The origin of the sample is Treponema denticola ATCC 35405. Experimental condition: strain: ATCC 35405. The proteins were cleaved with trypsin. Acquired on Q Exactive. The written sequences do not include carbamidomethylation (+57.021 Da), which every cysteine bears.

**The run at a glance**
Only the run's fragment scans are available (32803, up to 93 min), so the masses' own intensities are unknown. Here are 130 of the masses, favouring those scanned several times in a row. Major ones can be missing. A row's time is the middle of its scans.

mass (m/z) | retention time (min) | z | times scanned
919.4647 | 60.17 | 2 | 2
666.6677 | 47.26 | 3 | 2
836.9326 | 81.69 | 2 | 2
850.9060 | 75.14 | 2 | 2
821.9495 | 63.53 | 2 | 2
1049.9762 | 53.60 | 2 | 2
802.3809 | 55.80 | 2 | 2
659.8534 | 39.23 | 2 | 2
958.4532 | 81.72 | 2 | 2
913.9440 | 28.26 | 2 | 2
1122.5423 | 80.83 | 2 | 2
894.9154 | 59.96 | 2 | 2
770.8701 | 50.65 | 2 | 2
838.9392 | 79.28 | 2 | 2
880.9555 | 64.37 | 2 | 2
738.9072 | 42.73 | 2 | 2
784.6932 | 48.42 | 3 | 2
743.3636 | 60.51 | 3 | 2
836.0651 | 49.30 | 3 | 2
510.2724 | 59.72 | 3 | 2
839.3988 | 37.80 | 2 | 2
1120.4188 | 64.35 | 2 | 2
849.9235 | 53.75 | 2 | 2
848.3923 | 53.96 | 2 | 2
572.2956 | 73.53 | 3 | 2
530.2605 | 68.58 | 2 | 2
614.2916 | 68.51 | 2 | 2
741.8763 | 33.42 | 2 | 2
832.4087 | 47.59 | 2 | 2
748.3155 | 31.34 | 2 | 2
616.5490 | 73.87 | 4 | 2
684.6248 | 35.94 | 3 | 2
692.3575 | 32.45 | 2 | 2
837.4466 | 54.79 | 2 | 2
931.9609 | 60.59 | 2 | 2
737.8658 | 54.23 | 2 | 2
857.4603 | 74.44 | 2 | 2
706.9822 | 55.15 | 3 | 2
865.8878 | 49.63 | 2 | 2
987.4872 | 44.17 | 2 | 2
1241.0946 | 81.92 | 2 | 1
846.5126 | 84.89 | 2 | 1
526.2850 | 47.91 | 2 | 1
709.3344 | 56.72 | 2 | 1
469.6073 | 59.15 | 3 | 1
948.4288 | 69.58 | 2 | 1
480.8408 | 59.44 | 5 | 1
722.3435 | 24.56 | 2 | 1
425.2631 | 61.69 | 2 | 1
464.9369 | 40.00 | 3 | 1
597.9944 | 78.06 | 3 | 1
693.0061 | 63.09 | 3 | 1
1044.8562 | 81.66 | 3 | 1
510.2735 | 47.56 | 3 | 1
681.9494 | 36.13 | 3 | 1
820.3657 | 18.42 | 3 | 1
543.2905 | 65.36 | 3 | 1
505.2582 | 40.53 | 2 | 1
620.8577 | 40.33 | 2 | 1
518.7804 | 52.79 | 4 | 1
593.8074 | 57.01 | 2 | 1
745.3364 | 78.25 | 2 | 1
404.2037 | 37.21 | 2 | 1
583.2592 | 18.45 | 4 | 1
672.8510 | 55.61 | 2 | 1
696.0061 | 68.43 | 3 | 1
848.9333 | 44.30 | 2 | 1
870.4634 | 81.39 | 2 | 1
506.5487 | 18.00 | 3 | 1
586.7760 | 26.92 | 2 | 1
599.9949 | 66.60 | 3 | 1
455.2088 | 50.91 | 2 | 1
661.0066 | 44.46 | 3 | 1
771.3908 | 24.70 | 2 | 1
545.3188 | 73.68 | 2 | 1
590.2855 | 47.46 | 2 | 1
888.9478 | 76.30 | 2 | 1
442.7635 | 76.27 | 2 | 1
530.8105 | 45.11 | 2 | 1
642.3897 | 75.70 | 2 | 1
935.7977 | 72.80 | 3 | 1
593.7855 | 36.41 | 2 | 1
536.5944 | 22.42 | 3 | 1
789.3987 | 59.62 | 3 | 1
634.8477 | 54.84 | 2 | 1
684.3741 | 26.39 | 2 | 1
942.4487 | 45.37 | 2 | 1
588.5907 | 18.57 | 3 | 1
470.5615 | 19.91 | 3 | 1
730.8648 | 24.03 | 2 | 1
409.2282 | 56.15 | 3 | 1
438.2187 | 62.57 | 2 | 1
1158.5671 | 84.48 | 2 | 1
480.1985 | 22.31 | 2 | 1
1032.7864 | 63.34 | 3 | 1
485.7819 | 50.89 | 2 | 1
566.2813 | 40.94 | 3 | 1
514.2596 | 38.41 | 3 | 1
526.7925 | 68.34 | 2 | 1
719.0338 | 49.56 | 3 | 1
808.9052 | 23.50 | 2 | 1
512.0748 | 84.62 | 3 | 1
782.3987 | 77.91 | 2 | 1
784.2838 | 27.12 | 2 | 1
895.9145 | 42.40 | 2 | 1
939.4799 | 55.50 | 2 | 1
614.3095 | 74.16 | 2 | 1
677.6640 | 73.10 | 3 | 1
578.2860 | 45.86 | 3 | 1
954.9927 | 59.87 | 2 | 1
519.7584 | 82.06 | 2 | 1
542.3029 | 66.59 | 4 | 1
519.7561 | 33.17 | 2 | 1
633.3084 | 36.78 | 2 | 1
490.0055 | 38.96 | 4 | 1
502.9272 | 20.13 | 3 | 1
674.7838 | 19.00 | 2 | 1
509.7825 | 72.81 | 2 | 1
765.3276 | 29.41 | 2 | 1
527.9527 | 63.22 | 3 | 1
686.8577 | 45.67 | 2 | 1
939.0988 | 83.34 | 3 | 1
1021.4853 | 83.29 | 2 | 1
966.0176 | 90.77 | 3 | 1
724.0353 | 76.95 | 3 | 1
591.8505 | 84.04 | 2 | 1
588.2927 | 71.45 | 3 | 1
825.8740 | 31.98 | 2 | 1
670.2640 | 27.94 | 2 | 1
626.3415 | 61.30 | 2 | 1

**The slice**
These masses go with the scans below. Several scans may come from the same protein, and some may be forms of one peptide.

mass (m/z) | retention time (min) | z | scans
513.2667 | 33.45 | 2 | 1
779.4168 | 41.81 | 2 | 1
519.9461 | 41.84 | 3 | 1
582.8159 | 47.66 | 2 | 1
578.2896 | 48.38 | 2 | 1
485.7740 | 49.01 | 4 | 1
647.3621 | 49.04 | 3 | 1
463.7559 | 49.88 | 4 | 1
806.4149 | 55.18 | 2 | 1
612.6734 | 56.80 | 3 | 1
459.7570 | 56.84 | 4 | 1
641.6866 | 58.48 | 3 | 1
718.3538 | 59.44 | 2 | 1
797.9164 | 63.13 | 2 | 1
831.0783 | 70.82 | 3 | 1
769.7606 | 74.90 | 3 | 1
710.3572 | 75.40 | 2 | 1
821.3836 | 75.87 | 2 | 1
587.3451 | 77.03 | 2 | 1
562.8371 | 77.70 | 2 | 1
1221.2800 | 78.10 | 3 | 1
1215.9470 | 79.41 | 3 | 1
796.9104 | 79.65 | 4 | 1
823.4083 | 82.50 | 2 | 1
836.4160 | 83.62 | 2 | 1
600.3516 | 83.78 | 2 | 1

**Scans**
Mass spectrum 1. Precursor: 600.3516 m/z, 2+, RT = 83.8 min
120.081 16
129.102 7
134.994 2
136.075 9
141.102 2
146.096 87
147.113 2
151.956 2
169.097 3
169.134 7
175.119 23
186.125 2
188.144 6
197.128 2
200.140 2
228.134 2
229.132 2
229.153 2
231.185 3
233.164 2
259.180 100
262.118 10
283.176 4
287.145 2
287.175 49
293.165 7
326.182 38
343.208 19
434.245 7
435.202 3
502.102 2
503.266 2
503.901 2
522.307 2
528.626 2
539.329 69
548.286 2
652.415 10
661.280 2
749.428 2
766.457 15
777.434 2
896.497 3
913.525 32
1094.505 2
Proposed peptide: [Delta:H(2)C(2)]-IFFNIPVPAR
Estimated confidence: strong, 90%
Peak annotations:
y1	175.119
y3	343.208
y5	539.329
y6	652.415
y7	766.457
y8	913.525
b2	287.175
b3	434.245
b4	548.286
y2-NH3	229.132
y3-NH3	326.182
y5-NH3	522.307
y7-NH3	749.428
y8-NH3	896.497
a2	259.180
PA-CO internal	141.102
PA internal	169.097
PV-CO internal	169.134
PV internal	197.128
NI-CO internal	200.140
NI internal	228.134
FN internal	262.118
immonium F	120.081

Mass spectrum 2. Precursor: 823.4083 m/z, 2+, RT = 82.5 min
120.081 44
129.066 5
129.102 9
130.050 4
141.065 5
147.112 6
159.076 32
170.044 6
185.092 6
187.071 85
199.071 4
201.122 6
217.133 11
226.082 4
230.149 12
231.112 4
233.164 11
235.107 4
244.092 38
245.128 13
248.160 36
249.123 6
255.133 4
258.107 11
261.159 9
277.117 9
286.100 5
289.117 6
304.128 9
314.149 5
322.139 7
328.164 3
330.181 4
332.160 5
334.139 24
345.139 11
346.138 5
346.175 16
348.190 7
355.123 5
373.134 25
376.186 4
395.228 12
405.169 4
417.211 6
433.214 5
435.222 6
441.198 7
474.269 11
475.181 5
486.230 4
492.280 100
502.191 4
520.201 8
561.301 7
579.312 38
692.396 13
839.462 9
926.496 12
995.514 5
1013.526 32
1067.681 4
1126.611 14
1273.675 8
Proposed peptide: DAGEFLSSFLSPFTK
Estimated confidence: very strong, 99%
Peak annotations:
y1	147.112
y2	248.160
y3	395.228
y4	492.280
y5	579.312
y6	692.396
y7	839.462
y8	926.496
y9	1013.526
y10	1126.611
y11	1273.675
b2	187.071
b3	244.092
b4	373.134
b5	520.201
y1-H2O	129.102
y2-H2O	230.149
y4-H2O	474.269
y5-H2O	561.301
y9-H2O	995.514
b3-H2O	226.082
b4-H2O	355.123
b5-H2O	502.191
a2	159.076
a4	345.139
AG internal	129.066
SP internal	185.092
LS internal	201.122
PF-CO internal	217.133
FT-H2O internal	231.112
FL-CO internal	233.164
SF internal	235.107
PF internal	245.128
FT internal	249.123
AGE internal	258.107
FL internal	261.159
EF internal	277.117
SSF-H2O internal	304.128
SPF-H2O internal	314.149
SSF internal	322.139
PFT-H2O internal	328.164
FLS-H2O internal	330.181
SPF internal	332.160
GEF internal	334.139
PFT internal	346.175
FLS internal	348.190
FLSS internal	435.222
immonium F	120.081

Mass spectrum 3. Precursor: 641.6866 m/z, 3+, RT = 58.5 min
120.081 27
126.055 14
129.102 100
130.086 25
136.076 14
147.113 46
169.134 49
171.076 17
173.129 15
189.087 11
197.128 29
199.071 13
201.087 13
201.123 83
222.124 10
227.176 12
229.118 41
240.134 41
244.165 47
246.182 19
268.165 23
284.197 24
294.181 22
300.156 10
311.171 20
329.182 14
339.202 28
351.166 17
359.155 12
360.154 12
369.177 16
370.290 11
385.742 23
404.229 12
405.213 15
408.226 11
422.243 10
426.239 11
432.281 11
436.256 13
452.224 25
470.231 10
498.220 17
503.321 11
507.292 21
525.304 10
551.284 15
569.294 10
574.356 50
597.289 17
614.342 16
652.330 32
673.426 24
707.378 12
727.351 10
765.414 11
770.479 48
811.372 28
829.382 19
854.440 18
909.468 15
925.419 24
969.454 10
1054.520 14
Proposed peptide: [Gln->pyro-Glu]-QKEEVKEDLAPVAASVVK
Estimated confidence: very strong, 99%
Peak annotations:
y1	147.113
y2	246.182
y3++	173.129
y4	432.281
y5	503.321
y6	574.356
y7	673.426
y8	770.479
y8++	385.742
b2	240.134
b3	369.177
b4	498.220
b5	597.289
b8	969.454
y1-H2O	129.102
y1-NH3	130.086
b2-H2O	222.124
b3-H2O	351.166
b6-H2O	707.378
a5	569.294
APV internal	268.165
DLA internal	300.156
VAAS internal	329.182
APVA internal	339.202
PVAAS internal	426.239
PVAASV internal	525.304
Probably co-isolated: ESPRPFDNAGSLTEQFK (3+, m/z 641.65): y2 294.181, y3 422.243, y4 551.284, y5 652.330, y6 765.414, b7 829.382, y8 909.468

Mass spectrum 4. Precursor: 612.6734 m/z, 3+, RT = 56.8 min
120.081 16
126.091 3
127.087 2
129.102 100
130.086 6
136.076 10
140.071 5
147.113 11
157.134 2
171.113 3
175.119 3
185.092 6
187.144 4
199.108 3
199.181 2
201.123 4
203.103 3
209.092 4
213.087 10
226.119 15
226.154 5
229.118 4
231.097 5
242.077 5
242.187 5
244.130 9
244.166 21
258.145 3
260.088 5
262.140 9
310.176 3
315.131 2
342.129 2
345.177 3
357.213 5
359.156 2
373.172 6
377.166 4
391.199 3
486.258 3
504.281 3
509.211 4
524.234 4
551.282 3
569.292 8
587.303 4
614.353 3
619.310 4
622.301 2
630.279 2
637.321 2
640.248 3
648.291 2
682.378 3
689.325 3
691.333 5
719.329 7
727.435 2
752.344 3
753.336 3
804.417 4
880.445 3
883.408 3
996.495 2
Proposed peptide: LKDSGLIILGHNEAMPK
Estimated confidence: very strong, 99%
Peak annotations:
y1	147.113
y2	244.166
y6	689.325
y8	883.408
y9	996.495
b2	242.187
b3	357.213
b6	614.353
b7	727.435
y1-H2O	129.102
y1-NH3	130.086
y2-H2O	226.154

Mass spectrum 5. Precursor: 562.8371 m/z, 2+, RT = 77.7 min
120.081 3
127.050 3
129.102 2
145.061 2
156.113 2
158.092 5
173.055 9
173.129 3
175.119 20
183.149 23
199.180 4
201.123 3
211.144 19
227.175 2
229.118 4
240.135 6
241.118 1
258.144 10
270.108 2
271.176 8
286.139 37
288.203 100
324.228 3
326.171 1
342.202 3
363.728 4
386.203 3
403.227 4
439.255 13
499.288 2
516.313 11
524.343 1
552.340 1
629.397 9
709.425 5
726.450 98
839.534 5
Proposed peptide: GDIIPIIDLR
Estimated confidence: very strong, 99%
Peak annotations:
y1	175.119
y2	288.203
y3	403.227
y4	516.313
y5	629.397
y6	726.450
y6++	363.728
y7	839.534
b2	173.055
b3	286.139
y1-NH3	158.092
y2-NH3	271.176
y3-NH3	386.203
y4-NH3	499.288
y6-NH3	709.425
a2	145.061
a3	258.144
IP-CO internal	183.149
II-CO internal	199.180
DI-CO internal	201.123
IP internal	211.144
II internal	227.175
DI internal	229.118
IIP internal	324.228
DII internal	342.202
DIIP internal	439.255
PIIDL internal	552.340

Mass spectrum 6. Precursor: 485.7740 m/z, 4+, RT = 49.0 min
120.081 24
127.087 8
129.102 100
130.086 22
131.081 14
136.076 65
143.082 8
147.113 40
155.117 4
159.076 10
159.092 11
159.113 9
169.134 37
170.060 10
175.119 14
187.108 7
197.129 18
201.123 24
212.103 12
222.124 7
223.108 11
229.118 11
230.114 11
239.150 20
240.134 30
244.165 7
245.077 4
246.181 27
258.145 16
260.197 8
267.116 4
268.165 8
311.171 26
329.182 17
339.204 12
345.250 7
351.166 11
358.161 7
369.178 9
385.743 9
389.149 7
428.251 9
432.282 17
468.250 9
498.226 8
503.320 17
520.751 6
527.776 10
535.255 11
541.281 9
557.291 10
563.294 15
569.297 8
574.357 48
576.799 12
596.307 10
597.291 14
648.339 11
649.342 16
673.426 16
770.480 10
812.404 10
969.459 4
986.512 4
Against scan 3, this peptide measures about 17.03 Da heavier. The peaks in common include scan 3's y1, y2, y4, y5, y6, y7, y8 and y8++.
Proposed peptide: QKEEVKEDLAPVAASVVK
Estimated confidence: strong, 90%
Peak annotations:
y1	147.113
y2	246.181
y3	345.250
y4	432.282
y5	503.320
y6	574.357
y7	673.426
y8	770.480
y8++	385.743
y1-H2O	129.102
y1-NH3	130.086
b2-H2O	239.150
b2-NH3	240.134
b2-H2O++	120.081
b3-NH3	369.178
b5-H2O	596.307
b5-NH3	597.291
b8-NH3	969.459
b9-H2O++	541.281
b10-H2O++	576.799
AAS-H2O internal	212.103
AAS internal	230.114
ASV internal	258.145
APV internal	268.165
VAAS internal	329.182
APVA internal	339.204
EEV internal	358.161

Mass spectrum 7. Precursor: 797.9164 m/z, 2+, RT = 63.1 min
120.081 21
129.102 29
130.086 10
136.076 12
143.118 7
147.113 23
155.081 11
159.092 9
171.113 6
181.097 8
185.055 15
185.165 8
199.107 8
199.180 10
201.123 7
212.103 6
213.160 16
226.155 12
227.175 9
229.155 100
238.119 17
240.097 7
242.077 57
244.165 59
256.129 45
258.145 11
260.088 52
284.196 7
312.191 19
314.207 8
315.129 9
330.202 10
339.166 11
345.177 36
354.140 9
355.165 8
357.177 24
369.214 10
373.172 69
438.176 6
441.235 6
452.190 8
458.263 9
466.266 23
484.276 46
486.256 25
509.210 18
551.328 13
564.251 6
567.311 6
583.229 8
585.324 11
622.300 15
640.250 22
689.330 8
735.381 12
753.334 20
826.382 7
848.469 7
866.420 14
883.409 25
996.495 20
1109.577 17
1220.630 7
Against scan 4, the neutral mass is about 241.18 Da lighter. Recurring here: that scan's y1, y2, y6, y8 and y9. Shifted by that mass: that scan's b6 to 373.172 (b4 here), b7 to 486.256 (b5 here).
Proposed peptide: DSGLIILGHNEAMPK
Estimated confidence: very strong, 99%
Peak annotations:
y1	147.113
y2	244.165
y6	689.330
y7	826.382
y8	883.409
y9	996.495
y10	1109.577
b3	260.088
b4	373.172
b5	486.256
b12	1220.630
y1-H2O	129.102
y1-NH3	130.086
y2-H2O	226.155
b2-H2O	185.055
b3-H2O	242.077
b4-H2O	355.165
a4	345.177
a5	458.263
SGL internal	258.145
GLI internal	284.196
NEA internal	315.129
GHNE internal	438.176
HNEA internal	452.190

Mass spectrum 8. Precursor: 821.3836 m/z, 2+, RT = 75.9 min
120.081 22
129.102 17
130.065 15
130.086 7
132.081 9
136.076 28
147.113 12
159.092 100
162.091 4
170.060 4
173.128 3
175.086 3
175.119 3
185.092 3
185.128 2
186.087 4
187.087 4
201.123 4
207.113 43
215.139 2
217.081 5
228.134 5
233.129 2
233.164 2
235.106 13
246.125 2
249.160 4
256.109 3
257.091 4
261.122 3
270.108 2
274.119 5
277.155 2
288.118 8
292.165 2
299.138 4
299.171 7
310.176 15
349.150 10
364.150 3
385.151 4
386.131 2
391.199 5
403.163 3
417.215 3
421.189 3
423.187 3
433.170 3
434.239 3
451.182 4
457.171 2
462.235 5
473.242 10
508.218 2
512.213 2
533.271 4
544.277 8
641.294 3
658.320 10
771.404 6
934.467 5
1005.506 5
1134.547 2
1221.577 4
Proposed peptide: SFWSEAYINAYYK
Estimated confidence: very strong, 99%
Peak annotations:
y1	147.113
y2	310.176
y3	473.242
y4	544.277
y5	658.320
y6	771.404
y7	934.467
y8	1005.506
y9	1134.547
y10	1221.577
b2	235.106
b3	421.189
b4	508.218
y1-H2O	129.102
y1-NH3	130.086
y2-H2O	292.165
y5-NH3	641.294
a2	207.113
NA internal	186.087
SE internal	217.081
IN internal	228.134
WS-CO internal	246.125
YI-CO internal	249.160
WS-H2O internal	256.109
SEA-H2O internal	270.108
WS internal	274.119
YI internal	277.155
SEA internal	288.118
INA internal	299.171
NAY internal	349.150
EAY internal	364.150
WSE-H2O internal	385.151
YIN internal	391.199
WSE internal	403.163
SEAY internal	451.182
AYIN internal	462.235
NAYY internal	512.213
immonium F	120.081
immonium Y	136.076
immonium W	159.092

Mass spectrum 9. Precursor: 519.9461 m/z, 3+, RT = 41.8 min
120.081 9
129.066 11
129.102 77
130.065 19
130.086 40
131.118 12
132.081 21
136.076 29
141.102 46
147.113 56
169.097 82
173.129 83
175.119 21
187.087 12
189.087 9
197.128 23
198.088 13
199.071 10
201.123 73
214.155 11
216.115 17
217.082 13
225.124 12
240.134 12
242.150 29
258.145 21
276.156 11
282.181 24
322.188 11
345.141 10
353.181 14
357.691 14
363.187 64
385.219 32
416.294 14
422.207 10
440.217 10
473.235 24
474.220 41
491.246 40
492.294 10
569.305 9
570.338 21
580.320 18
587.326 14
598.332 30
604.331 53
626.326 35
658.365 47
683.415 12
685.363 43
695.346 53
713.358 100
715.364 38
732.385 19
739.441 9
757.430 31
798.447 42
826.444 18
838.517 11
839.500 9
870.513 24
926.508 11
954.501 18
Proposed peptide: DIRPSGSLQIQSEK
Estimated confidence: very strong, 99%
Peak annotations:
y1	147.113
y2	276.156
y3	363.187
y4	491.246
y5	604.331
y6	732.385
b3	385.219
b5	569.305
b6	626.326
b7	713.358
b8	826.444
b9	954.501
b11++	598.332
y1-H2O	129.102
y1-NH3	130.086
y2-H2O	258.145
y4-H2O	473.235
y4-NH3	474.220
y6-NH3	715.364
y6-H2O++	357.691
b7-H2O	695.346
a2	201.123
a7	685.363
a8	798.447
a9	926.508
SE-CO internal	189.087
SE-H2O internal	199.071
LQ-CO internal	214.155
SE internal	217.082
LQ internal	242.150
QSE internal	345.141

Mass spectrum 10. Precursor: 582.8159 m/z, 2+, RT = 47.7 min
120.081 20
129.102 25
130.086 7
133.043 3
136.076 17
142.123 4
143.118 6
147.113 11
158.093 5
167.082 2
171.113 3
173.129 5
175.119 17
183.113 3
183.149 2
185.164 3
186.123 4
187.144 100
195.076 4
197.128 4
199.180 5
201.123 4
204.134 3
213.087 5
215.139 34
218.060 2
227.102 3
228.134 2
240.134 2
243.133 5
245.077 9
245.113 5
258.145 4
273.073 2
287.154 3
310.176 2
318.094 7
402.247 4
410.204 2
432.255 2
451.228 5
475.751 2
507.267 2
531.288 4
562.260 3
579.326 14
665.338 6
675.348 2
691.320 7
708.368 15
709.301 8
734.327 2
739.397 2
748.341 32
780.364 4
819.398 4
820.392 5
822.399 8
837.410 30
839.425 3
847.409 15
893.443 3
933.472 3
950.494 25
Proposed peptide: TLIEEFREK
Estimated confidence: very strong, 99%
Peak annotations:
y1	147.113
y3	432.255
y4	579.326
y5	708.368
y6	837.410
y7	950.494
y7++	475.751
b2	215.139
y1-H2O	129.102
y1-NH3	130.086
y2-H2O	258.145
y6-H2O	819.398
y6-H2O++	410.204
y7-NH3	933.472
b2-H2O	197.128
a2	187.144
IE internal	243.133
EEFR internal	562.260
immonium F	120.081

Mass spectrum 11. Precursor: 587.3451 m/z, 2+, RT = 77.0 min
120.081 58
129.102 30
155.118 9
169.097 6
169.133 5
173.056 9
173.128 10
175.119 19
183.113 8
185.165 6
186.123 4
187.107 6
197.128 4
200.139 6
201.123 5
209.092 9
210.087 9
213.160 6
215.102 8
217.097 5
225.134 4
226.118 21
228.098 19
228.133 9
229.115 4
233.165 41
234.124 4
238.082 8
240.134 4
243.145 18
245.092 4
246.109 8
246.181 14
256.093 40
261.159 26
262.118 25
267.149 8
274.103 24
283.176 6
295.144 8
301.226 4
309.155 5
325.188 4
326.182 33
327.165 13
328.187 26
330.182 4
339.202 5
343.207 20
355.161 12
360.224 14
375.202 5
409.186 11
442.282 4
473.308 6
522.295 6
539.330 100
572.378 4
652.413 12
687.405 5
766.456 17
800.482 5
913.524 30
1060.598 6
Against scan 1, this peptide measures about 26.01 Da lighter. Recurring here: that scan's y1, y3, y5, y6, y7 and y8. Moved by the same mass: scan 1's b2 to 261.159.
Proposed peptide: IFFNIPVPAR
Estimated confidence: very strong, 99%
Peak annotations:
y1	175.119
y3	343.207
y4	442.282
y5	539.330
y6	652.413
y7	766.456
y8	913.524
y9	1060.598
b2	261.159
y3-NH3	326.182
a2	233.165
PA internal	169.097
PV-CO internal	169.133
PV internal	197.128
NI-CO internal	200.139
NI internal	228.133
FN-CO internal	234.124
FN internal	262.118
FF-CO internal	267.149
FF internal	295.144
NIP internal	325.188
FNI internal	375.202
FFN internal	409.186
immonium F	120.081
Probably co-isolated: DGTVLDVINKV (2+, m/z 586.83): b2 173.056, y2 246.181, b3 274.103, y3 360.224, y4 473.308, y5 572.378, y6 687.405, y7 800.482

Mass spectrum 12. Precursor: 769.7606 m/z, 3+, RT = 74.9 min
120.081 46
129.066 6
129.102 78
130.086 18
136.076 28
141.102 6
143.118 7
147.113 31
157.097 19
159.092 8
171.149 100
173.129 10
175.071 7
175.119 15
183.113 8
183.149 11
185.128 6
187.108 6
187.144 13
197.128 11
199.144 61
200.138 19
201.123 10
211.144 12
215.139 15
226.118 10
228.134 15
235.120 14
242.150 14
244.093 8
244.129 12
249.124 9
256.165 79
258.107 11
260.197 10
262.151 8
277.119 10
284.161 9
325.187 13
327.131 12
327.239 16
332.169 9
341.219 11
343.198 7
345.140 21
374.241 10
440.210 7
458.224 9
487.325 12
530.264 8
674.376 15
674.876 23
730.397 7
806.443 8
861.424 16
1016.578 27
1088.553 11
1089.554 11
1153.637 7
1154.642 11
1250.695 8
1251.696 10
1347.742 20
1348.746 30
Proposed peptide: VVGVSSSTIQPPHPIFGDINIK at M+2
Estimated confidence: very strong, 98%
Peak annotations:
y1	147.113
y2	260.197
y3	374.241
y4	487.325
y7	806.443
y9	1016.578
y10	1153.637
y11	1250.695
y12	1347.742
y12++	674.376
b2	199.144
b3	256.165
y1-H2O	129.102
y1-NH3	130.086
a2	171.149
VG internal	157.097
SS internal	175.071
PI-CO internal	183.149
VS internal	187.108
TI-CO internal	187.144
TI-H2O internal	197.128
IN-CO internal	200.138
PI internal	211.144
TI internal	215.139
QP internal	226.118
IN internal	228.134
PH internal	235.120
IQ internal	242.150
GVS internal	244.129
TIQ-H2O internal	325.187
PPH internal	332.169
INI internal	341.219
TIQ internal	343.198
PIFGD internal	530.264
immonium F	120.081
y12++ isotope	674.876
y10 isotope	1154.642
y11 isotope	1251.696
y12 isotope	1348.746

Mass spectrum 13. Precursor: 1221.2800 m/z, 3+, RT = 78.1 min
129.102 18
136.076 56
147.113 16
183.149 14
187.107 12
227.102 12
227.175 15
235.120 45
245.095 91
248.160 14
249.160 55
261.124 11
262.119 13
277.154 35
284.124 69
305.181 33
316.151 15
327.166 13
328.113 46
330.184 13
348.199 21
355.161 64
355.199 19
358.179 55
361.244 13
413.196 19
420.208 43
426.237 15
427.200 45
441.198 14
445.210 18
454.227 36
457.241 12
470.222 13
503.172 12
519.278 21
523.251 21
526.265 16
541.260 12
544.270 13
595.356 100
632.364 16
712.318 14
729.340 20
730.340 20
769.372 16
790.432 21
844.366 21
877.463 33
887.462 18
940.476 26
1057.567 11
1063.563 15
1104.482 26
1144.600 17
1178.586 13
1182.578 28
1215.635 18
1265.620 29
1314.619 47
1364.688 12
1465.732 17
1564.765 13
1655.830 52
Proposed peptide: IYANDSDLLAISNAPM[Oxidation]LSVPDDIASGIYEPHITK at M+2
Estimated confidence: strong, 85%
Peak annotations:
y1	147.113
y2	248.160
y3	361.244
y5	595.356
y7	887.462
y9	1057.567
y10	1144.600
y11	1215.635
y15	1655.830
b2	277.154
y1-H2O	129.102
b3-H2O	330.184
b4-NH3	445.210
a2	249.160
SDL internal	316.151
PDD internal	328.113
PM[Oxidation]L internal	358.179
PDDI internal	441.198
immonium Y	136.076
Probably co-isolated: SASEPEKDPYPIPADAVSVEITVSDSVSGTLVDGTK (3+, m/z 1220.94): y3 305.181, y4 420.208, y5 519.278, y6 632.364, b7 729.340, y8 790.432, b8 844.366, y9 877.463, y11 1063.563, b10 1104.482, y12 1178.586, y13 1265.620, b12 1314.619, y14 1364.688, y15 1465.732

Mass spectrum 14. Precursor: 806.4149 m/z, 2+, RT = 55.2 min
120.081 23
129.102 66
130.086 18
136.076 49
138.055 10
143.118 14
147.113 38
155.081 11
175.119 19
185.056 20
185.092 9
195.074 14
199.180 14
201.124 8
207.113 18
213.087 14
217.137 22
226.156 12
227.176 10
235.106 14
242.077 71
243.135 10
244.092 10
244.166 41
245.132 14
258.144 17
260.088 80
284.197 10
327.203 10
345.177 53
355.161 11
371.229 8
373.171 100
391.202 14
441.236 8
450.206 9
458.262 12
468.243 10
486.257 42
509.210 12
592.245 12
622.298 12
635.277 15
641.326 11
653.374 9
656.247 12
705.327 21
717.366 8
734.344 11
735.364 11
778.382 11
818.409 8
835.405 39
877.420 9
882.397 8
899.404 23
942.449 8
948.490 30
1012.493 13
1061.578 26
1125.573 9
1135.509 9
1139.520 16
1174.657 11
Proposed peptide: DSGLIILGHNEAM[Oxidation]PK at M+1
Estimated confidence: very strong, 99%
Peak annotations:
y1	147.113
y2	244.166
y3	391.202
y6	705.327
y8	899.404
y8++	450.206
y9	1012.493
y10	1125.573
b3	260.088
b4	373.171
b5	486.257
y1-H2O	129.102
y1-NH3	130.086
y2-H2O	226.156
y3-CH4SO	327.203
y6-CH4SO	641.326
y7-CH4SO	778.382
y8-CH4SO	835.405
y9-CH4SO	948.490
y10-CH4SO	1061.578
y11-CH4SO	1174.657
b2-H2O	185.056
b3-H2O	242.077
b4-H2O	355.161
b5-H2O	468.243
a4	345.177
a5	458.262
LI-CO internal	199.180
LI internal	227.176
NE internal	244.092
SGL internal	258.144
GLI internal	284.197
SGLI internal	371.229

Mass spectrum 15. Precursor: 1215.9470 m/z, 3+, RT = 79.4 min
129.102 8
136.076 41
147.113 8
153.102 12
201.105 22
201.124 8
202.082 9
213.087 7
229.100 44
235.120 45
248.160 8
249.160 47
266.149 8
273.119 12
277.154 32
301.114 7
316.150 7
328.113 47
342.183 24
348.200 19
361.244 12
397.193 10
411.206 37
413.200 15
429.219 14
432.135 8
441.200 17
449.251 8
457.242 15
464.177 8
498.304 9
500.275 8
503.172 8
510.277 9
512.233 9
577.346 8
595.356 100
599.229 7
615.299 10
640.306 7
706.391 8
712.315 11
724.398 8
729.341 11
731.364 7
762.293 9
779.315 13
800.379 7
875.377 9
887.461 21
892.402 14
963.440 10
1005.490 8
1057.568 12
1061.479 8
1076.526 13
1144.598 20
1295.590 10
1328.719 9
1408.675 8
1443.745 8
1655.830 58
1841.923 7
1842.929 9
Proposed peptide: IYANDSDLLAISNAPMLSVPDDIASGIYEPHITK at M+2
Estimated confidence: very strong, 98%
Peak annotations:
y1	147.113
y2	248.160
y3	361.244
y4	498.304
y5	595.356
y6	724.398
y7	887.461
y9	1057.568
y10	1144.598
y12	1328.719
y13	1443.745
y15	1655.830
y17	1841.923
b2	277.154
b7	779.315
b8	892.402
b9	1005.490
b10	1076.526
y1-H2O	129.102
y5-H2O	577.346
y6-H2O	706.391
b7-NH3	762.293
b8-NH3	875.377
a2	249.160
PM-CO internal	201.105
IS internal	201.124
SN internal	202.082
PD internal	213.087
PM internal	229.100
PH internal	235.120
SNA internal	273.119
AND internal	301.114
SDL internal	316.150
PDD internal	328.113
PML internal	342.183
PHI internal	348.200
PMLS internal	429.219
NDSD internal	432.135
PDDI internal	441.200
PHIT internal	449.251
YAND internal	464.177
PDDIA internal	512.233
immonium Y	136.076
y17 isotope	1842.929

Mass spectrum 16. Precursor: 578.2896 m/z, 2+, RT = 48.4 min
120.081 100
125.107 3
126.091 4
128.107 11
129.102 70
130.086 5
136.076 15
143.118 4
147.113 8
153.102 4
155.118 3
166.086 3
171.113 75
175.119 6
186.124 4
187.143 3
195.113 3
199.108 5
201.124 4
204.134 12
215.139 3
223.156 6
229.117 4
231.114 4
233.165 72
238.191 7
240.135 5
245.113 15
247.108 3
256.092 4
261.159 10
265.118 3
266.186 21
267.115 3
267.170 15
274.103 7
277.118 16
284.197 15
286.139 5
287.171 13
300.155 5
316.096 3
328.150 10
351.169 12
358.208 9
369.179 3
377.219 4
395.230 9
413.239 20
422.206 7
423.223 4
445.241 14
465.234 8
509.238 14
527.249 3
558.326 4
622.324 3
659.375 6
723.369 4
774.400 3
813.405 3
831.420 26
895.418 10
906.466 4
Proposed peptide: FIGDTLSAM[Oxidation]GK
Estimated confidence: very strong, 99%
Peak annotations:
y1	147.113
y2	204.134
y3	351.169
y4	422.206
y5	509.238
y6	622.324
y7	723.369
y9	895.418
b2	261.159
y1-H2O	129.102
y1-NH3	130.086
y2-H2O	186.124
y3-CH4SO	287.171
y4-CH4SO	358.208
y5-CH4SO	445.241
y6-CH4SO	558.326
y7-CH4SO	659.375
y8-CH4SO	774.400
y9-CH4SO	831.420
a2	233.165
GDT-H2O internal	256.092
GDT internal	274.103
IGD internal	286.139
immonium F	120.081

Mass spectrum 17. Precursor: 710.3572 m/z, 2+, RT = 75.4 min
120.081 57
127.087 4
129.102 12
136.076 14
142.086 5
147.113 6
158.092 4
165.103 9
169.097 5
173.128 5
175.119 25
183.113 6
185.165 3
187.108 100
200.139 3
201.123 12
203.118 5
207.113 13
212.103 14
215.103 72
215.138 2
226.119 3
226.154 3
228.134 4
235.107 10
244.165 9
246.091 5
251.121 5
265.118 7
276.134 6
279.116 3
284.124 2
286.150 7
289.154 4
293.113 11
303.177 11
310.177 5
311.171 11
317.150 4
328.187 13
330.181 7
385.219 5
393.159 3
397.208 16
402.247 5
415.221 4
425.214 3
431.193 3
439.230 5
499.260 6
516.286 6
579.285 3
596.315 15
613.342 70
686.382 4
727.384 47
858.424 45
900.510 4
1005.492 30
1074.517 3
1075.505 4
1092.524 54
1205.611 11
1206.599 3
Proposed peptide: DVLSFMNPNVQR
Estimated confidence: very strong, 99%
Peak annotations:
y1	175.119
y2	303.177
y3	402.247
y4	516.286
y5	613.342
y6	727.384
y7	858.424
y8	1005.492
y9	1092.524
y10	1205.611
b2	215.103
b3	328.187
b4	415.221
y1-NH3	158.092
y2-NH3	286.150
y3-NH3	385.219
y4-NH3	499.260
y5-NH3	596.315
y9-H2O	1074.517
y9-NH3	1075.505
b3-H2O	310.177
b4-H2O	397.208
a2	187.108
LS-CO internal	173.128
LS-H2O internal	183.113
VQ-CO internal	200.139
LS internal	201.123
SF-CO internal	207.113
NP internal	212.103
VQ internal	228.134
SF internal	235.107
MN internal	246.091
FM-CO internal	251.121
FM internal	279.116
PNV internal	311.171
FMN internal	393.159
NPNV internal	425.214
PNVQ internal	439.230
immonium F	120.081

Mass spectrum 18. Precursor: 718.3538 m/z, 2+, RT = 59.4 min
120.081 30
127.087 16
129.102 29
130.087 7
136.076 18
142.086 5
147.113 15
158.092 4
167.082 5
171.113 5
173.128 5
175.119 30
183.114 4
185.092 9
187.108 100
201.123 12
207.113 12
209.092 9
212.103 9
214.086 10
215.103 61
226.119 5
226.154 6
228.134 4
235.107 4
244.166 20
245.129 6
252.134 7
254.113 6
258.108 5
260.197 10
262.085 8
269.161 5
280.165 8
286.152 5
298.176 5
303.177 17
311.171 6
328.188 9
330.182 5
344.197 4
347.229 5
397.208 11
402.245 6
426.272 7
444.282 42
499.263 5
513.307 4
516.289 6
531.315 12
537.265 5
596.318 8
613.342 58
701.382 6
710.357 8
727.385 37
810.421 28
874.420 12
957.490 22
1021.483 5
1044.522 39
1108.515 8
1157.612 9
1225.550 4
Against scan 17, the neutral mass is about 15.99 Da heavier. Recurring here: that scan's b2, b3, y1, y2, y3, y4, y5 and y6. Shifted by that mass: that scan's y7 to 874.420, y8 to 1021.483, y9 to 1108.515.
Proposed peptide: DVLSFM[Oxidation]NPNVQR
Estimated confidence: very strong, 99%
Peak annotations:
y1	175.119
y2	303.177
y3	402.245
y4	516.289
y5	613.342
y6	727.385
y7	874.420
y8	1021.483
y9	1108.515
b2	215.103
b3	328.188
y1-NH3	158.092
y2-NH3	286.152
y4-NH3	499.263
y5-NH3	596.318
y6-NH3	710.357
y7-CH4SO	810.421
y8-CH4SO	957.490
y9-CH4SO	1044.522
y10-CH4SO	1157.612
b4-H2O	397.208
a2	187.108
LS-CO internal	173.128
LS-H2O internal	183.114
LS internal	201.123
SF-CO internal	207.113
NP internal	212.103
VQ internal	228.134
SF internal	235.107
M[Oxidation]N internal	262.085
PNV internal	311.171
immonium F	120.081

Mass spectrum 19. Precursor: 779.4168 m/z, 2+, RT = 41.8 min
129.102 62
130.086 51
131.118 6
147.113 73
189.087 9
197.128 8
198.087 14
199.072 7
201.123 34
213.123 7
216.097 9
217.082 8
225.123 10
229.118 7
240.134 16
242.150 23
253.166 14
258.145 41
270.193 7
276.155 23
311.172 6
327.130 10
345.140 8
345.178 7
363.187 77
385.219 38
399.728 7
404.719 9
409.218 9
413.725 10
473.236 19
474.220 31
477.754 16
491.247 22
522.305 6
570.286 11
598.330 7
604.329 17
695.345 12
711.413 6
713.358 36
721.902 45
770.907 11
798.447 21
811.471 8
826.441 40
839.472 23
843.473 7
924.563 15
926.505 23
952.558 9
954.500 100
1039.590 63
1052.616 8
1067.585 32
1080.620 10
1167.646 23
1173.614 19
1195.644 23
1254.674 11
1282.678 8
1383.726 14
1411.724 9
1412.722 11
Same neutral mass as scan 9, in a different charge state and at about the same time. The peaks in common include scan 9's b8, b9, b11++, y1, y2, y3, y4 and y5.
Proposed peptide: DIRPSGSLQIQSEK
Estimated confidence: very strong, 99%
Peak annotations:
y1	147.113
y2	276.155
y3	363.187
y4	491.247
y5	604.329
y11	1173.614
y13++	721.902
b2	229.118
b3	385.219
b7	713.358
b8	826.441
b8++	413.725
b9	954.500
b9++	477.754
b10	1067.585
b11	1195.644
b11++	598.330
b12	1282.678
b13	1411.724
y1-H2O	129.102
y1-NH3	130.086
y2-H2O	258.145
y3-H2O	345.178
y4-H2O	473.236
y4-NH3	474.220
b7-H2O	695.345
b8-H2O++	404.719
a2	201.123
a8	798.447
a9	926.505
a10	1039.590
a11	1167.646
a12	1254.674
a13	1383.726
parent-NH3++	770.907
SE-CO internal	189.087
QS-H2O internal	198.087
SE-H2O internal	199.072
QS internal	216.097
SE internal	217.082
LQ internal	242.150
IR internal	270.193
QSE-H2O internal	327.130
QSE internal	345.140
PSGSLQ internal	570.286
b13 isotope	1412.722

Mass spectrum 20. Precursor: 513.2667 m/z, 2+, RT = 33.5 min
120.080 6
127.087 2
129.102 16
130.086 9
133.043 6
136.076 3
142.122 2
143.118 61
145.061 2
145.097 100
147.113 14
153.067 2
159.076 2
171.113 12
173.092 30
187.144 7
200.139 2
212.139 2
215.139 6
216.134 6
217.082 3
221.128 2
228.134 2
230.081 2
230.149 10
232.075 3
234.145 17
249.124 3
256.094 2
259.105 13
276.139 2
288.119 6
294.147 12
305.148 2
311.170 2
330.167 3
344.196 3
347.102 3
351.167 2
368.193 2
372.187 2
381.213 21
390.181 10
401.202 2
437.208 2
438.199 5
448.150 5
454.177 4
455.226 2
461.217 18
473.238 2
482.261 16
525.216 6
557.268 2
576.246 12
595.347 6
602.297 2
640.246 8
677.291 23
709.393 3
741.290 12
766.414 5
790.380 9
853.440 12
Proposed peptide: TASGNLTFSK
Estimated confidence: very strong, 99%
Peak annotations:
y1	147.113
y2	234.145
y3	381.213
y4	482.261
y5	595.347
y6	709.393
y7	766.414
y8	853.440
b2	173.092
y1-H2O	129.102
y1-NH3	130.086
y2-H2O	216.134
a2	145.097
SG internal	145.061
AS internal	159.076
LT-CO internal	187.144
NL-CO internal	200.139
LT internal	215.139
TF-CO internal	221.128
NL internal	228.134
TF internal	249.124
SGN internal	259.105
SGNL internal	372.187
immonium F	120.080
Probably co-isolated: GIITDACM[Oxidation]K (2+, m/z 512.74): b2 171.113, y2 294.147, y3 454.177, y4 525.216, y5 640.246, y6 741.290

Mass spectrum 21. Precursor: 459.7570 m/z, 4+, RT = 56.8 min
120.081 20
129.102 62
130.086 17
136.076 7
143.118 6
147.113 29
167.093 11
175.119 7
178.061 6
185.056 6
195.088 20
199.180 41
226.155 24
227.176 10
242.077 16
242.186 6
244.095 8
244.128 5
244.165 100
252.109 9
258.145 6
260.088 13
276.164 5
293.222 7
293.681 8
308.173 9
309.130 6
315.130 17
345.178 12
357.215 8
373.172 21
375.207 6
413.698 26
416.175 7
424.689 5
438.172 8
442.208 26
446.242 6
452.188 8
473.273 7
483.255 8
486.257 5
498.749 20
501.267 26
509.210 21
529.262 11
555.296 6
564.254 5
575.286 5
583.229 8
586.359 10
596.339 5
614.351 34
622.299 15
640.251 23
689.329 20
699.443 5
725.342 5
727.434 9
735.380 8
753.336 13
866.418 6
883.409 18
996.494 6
The same neutral mass as scan 4, at another charge and at about the same time. The peaks in common include scan 4's b3, b6, b7, y1, y2, y6, y8 and y9.
Proposed peptide: LKDSGLIILGHNEAMPK
Estimated confidence: very strong, 99%
Peak annotations:
y1	147.113
y2	244.165
y3	375.207
y4	446.242
y5	575.286
y6	689.329
y7++	413.698
y8	883.409
y8++	442.208
y9	996.494
y9++	498.749
y10++	555.296
b2	242.186
b3	357.215
b5	501.267
b6	614.351
b7	727.434
y1-H2O	129.102
y1-NH3	130.086
y2-H2O	226.155
b5-H2O	483.255
b6-H2O	596.339
a5	473.273
a6	586.359
a7	699.443
GH-CO internal	167.093
GH internal	195.088
LI-CO internal	199.180
LI internal	227.176
DSG-H2O internal	242.077
NE internal	244.095
KD internal	244.128
HN internal	252.109
SGL internal	258.145
DSG internal	260.088
LGH internal	308.173
GHN internal	309.130
NEA internal	315.130
DSGL internal	373.172
GHNE internal	438.172
HNEA internal	452.188

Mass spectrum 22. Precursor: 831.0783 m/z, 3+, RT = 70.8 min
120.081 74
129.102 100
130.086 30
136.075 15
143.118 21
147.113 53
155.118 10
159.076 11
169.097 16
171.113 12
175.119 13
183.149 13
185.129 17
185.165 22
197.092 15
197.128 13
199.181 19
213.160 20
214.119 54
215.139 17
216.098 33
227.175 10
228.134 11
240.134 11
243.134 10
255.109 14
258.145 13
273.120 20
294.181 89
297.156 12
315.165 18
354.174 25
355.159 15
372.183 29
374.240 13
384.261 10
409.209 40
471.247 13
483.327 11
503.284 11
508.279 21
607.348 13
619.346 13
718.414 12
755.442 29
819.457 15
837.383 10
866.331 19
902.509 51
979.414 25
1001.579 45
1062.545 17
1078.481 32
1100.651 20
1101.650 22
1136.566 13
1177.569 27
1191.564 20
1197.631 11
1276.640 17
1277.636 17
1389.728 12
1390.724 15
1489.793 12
Proposed peptide: VNTGVGIGDTDSLHEQM[Oxidation]IVVDFK at M+1
Estimated confidence: strong, 90%
Peak annotations:
y1	147.113
y2	294.181
y3	409.209
y4	508.279
y5	607.348
b2	214.119
b3	315.165
b4	372.183
b5	471.247
y1-H2O	129.102
y1-NH3	130.086
y10-CH4SO	1197.631
b2-NH3	197.092
b3-H2O	297.156
b4-H2O	354.174
b4-NH3	355.159
GIG internal	228.134
TGV-H2O internal	240.134
NTG-H2O internal	255.109
TGV internal	258.145
NTG internal	273.120
immonium F	120.081

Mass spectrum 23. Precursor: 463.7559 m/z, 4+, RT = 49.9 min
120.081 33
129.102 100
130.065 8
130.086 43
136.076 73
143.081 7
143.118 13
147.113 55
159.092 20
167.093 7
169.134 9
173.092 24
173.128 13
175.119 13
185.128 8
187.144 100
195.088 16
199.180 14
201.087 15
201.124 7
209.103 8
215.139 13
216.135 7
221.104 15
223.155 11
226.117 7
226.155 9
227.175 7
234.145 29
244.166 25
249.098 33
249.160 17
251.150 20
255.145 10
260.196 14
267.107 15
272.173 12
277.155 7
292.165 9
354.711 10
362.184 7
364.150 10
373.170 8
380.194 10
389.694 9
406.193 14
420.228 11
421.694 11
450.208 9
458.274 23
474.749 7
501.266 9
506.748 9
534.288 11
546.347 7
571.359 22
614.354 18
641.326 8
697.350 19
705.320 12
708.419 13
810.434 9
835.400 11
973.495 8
Relative to scan 21, the neutral mass is about 16.00 Da heavier. Recurring here: that scan's b5, b6, y1 and y2. Moved by the same mass, divided by the ion's charge: that scan's y6 to 705.320, y7++ to 421.694, y8++ to 450.208, y9++ to 506.748.
Proposed peptide: LKDSGLIILGHNEAM[Oxidation]PK
Estimated confidence: very strong, 99%
Peak annotations:
y1	147.113
y2	244.166
y6	705.320
y7++	421.694
y8++	450.208
y9++	506.748
b5	501.266
b6	614.354
y1-H2O	129.102
y1-NH3	130.086
y2-H2O	226.155
y6-CH4SO	641.326
y7-CH4SO++	389.694
y8-CH4SO	835.400
y9-CH4SO++	474.749

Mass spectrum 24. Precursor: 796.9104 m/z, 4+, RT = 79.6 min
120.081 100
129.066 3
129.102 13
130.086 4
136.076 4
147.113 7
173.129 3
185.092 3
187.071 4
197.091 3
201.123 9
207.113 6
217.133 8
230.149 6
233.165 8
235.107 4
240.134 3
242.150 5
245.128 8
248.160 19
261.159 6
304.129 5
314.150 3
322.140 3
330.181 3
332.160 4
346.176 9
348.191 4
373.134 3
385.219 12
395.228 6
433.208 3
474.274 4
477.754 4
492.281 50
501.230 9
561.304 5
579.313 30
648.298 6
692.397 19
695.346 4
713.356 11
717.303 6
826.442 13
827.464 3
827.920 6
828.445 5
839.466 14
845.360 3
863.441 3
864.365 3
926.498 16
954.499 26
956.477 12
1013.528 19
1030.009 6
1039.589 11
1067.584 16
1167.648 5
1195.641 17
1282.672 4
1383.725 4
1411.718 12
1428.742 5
Against scan 2, the neutral mass is about 1538.81 Da heavier. Shared peaks include scan 2's y2, y3, y4, y5, y6, y7, y8 and y9.
Proposed peptide: DIRPSGSLQIQSEKDAGEFLSSFLSPFTK
Estimated confidence: very strong, 99%
Peak annotations:
y1	147.113
y2	248.160
y3	395.228
y4	492.281
y5	579.313
y6	692.397
y7	839.466
y8	926.498
y9	1013.528
b3	385.219
b7	713.356
b8	826.442
b9	954.499
b9++	477.754
b10	1067.584
b11	1195.641
b12	1282.672
b13	1411.718
b15++	827.920
b16++	863.441
b18++	956.477
b19++	1030.009
y1-H2O	129.102
y1-NH3	130.086
y2-H2O	230.149
y4-H2O	474.274
y5-H2O	561.304
b7-H2O	695.346
a2	201.123
a10	1039.589
a11	1167.648
a13	1383.725
AG internal	129.066
PS internal	185.092
DA internal	187.071
SF-CO internal	207.113
PF-CO internal	217.133
FL-CO internal	233.165
SF internal	235.107
LQ internal	242.150
PF internal	245.128
FL internal	261.159
SSF-H2O internal	304.129
SPF-H2O internal	314.150
SSF internal	322.140
FLS-H2O internal	330.181
SPF internal	332.160
PFT internal	346.176
FLS internal	348.191
DAGE internal	373.134
SPFT internal	433.208
immonium F	120.081

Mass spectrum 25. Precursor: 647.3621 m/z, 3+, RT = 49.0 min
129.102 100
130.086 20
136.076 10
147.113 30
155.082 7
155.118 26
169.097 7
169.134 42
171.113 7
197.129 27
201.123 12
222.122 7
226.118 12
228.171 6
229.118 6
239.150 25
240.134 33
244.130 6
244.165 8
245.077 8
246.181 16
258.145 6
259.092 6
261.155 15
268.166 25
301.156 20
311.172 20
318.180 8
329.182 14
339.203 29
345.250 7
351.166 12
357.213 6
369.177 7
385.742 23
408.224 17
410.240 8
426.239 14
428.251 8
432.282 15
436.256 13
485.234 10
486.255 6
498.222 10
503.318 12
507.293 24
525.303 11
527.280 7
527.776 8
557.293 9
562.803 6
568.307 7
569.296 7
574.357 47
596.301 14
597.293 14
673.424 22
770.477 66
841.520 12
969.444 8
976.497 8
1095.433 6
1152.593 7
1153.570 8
The same neutral mass as scan 6, in a different charge state and at about the same time. Shared peaks include scan 6's y2, y3, y4, y5, y6, y7, y8 and y8++.
Proposed peptide: QKEEVKEDLAPVAASVVK
Estimated confidence: very strong, 99%
Peak annotations:
y1	147.113
y2	246.181
y3	345.250
y4	432.282
y5	503.318
y6	574.357
y7	673.424
y8	770.477
y8++	385.742
y9	841.520
y1-H2O	129.102
y1-NH3	130.086
y2-H2O	228.171
b2-H2O	239.150
b2-NH3	240.134
b3-NH3	369.177
b4-NH3	498.222
b5-H2O	596.301
b5-NH3	597.293
b8-NH3	969.444
b8-NH3++	485.234
b10-H2O	1152.593
b10-NH3	1153.570
ASV internal	258.145
APV internal	268.166
VAAS internal	329.182
APVA internal	339.203
EVK internal	357.213
KEEV internal	486.255
PVAASV internal	525.303

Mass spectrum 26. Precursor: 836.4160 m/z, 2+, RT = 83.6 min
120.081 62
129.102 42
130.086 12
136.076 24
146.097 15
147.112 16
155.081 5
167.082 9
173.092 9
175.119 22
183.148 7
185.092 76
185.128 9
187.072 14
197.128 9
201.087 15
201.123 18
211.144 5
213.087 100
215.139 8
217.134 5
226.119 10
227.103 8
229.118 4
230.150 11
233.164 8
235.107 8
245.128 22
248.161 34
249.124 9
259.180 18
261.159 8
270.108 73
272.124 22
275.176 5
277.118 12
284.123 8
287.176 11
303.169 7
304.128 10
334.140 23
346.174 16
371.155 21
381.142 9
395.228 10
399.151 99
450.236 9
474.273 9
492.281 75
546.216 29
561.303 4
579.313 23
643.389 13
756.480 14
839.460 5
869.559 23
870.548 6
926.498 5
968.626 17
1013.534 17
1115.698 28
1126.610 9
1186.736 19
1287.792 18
Against scan 2, this peptide measures about 26.02 Da heavier. The peaks in common include scan 2's y2, y3, y4, y5, y7, y8, y9 and y10. Moved by the same mass: that scan's b2 to 213.087, b3 to 270.108, b4 to 399.151, b5 to 546.216.
Proposed peptide: [Delta:H(2)C(2)]-DAGEFLSSFLSPFTK
Estimated confidence: strong, 90%
Peak annotations:
y1	147.112
y2	248.161
y3	395.228
y4	492.281
y5	579.313
y7	839.460
y8	926.498
y9	1013.534
y10	1126.610
b2	213.087
b3	270.108
b4	399.151
b5	546.216
y1-H2O	129.102
y1-NH3	130.086
y2-H2O	230.150
y4-H2O	474.273
y5-H2O	561.303
b4-H2O	381.142
a2	185.092
a4	371.155
GE internal	187.072
LS internal	201.123
PF-CO internal	217.134
FL-CO internal	233.164
SF internal	235.107
PF internal	245.128
FT internal	249.124
FL internal	261.159
EF internal	277.118
GEF internal	334.140
PFT internal	346.174
immonium F	120.081

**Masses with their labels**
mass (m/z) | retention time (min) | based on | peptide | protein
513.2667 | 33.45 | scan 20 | TASGNLTFSK | cheW-1
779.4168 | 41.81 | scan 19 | DIRPSGSLQIQSEK | cheW-1
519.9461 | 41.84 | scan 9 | DIRPSGSLQIQSEK | cheW-1
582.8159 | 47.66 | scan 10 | TLIEEFREK | cheW-1
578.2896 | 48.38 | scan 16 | FIGDTLSAM[Oxidation]GK | cheW-1
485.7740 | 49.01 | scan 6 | QKEEVKEDLAPVAASVVK | cheW-1
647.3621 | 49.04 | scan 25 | QKEEVKEDLAPVAASVVK | cheW-1
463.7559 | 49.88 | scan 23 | LKDSGLIILGHNEAM[Oxidation]PK | cheW-1
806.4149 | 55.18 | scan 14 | DSGLIILGHNEAM[Oxidation]PK at M+1 | cheW-1
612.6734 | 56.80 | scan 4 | LKDSGLIILGHNEAMPK | cheW-1
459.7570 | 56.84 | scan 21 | LKDSGLIILGHNEAMPK | cheW-1
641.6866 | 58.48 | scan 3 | [Gln->pyro-Glu]-QKEEVKEDLAPVAASVVK | cheW-1
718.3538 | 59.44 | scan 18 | DVLSFM[Oxidation]NPNVQR | cheW-1
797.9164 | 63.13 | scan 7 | DSGLIILGHNEAMPK | cheW-1
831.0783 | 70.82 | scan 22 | VNTGVGIGDTDSLHEQM[Oxidation]IVVDFK at M+1 | cheW-1
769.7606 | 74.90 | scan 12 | VVGVSSSTIQPPHPIFGDINIK at M+2 | cheW-1
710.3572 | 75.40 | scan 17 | DVLSFMNPNVQR | cheW-1
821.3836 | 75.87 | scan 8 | SFWSEAYINAYYK | cheW-1
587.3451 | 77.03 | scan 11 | IFFNIPVPAR | cheW-1
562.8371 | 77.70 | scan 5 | GDIIPIIDLR | cheW-1
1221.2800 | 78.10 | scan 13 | IYANDSDLLAISNAPM[Oxidation]LSVPDDIASGIYEPHITK at M+2 | cheW-1
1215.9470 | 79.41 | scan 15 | IYANDSDLLAISNAPMLSVPDDIASGIYEPHITK at M+2 | cheW-1
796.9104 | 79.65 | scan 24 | DIRPSGSLQIQSEKDAGEFLSSFLSPFTK | cheW-1
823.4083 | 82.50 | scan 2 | DAGEFLSSFLSPFTK | cheW-1
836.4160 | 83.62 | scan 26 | [Delta:H(2)C(2)]-DAGEFLSSFLSPFTK | cheW-1
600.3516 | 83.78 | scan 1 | [Delta:H(2)C(2)]-IFFNIPVPAR | cheW-1

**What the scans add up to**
- Scans 1, 2, 3, 4, 5, 6, 7, 8, 9, 10, 11, 12, 13, 14, 15, 16, 17, 18, 19, 20, 21, 22, 23, 24, 25 and 26: 16 peptides of Chemotaxis protein CheW (cheW-1, F7IUZ1). These scans cover residues 9-31, 76-95, 123-144, 170-187, 205-215, 235-276, 317-360 and 389-426 of its 444 residues.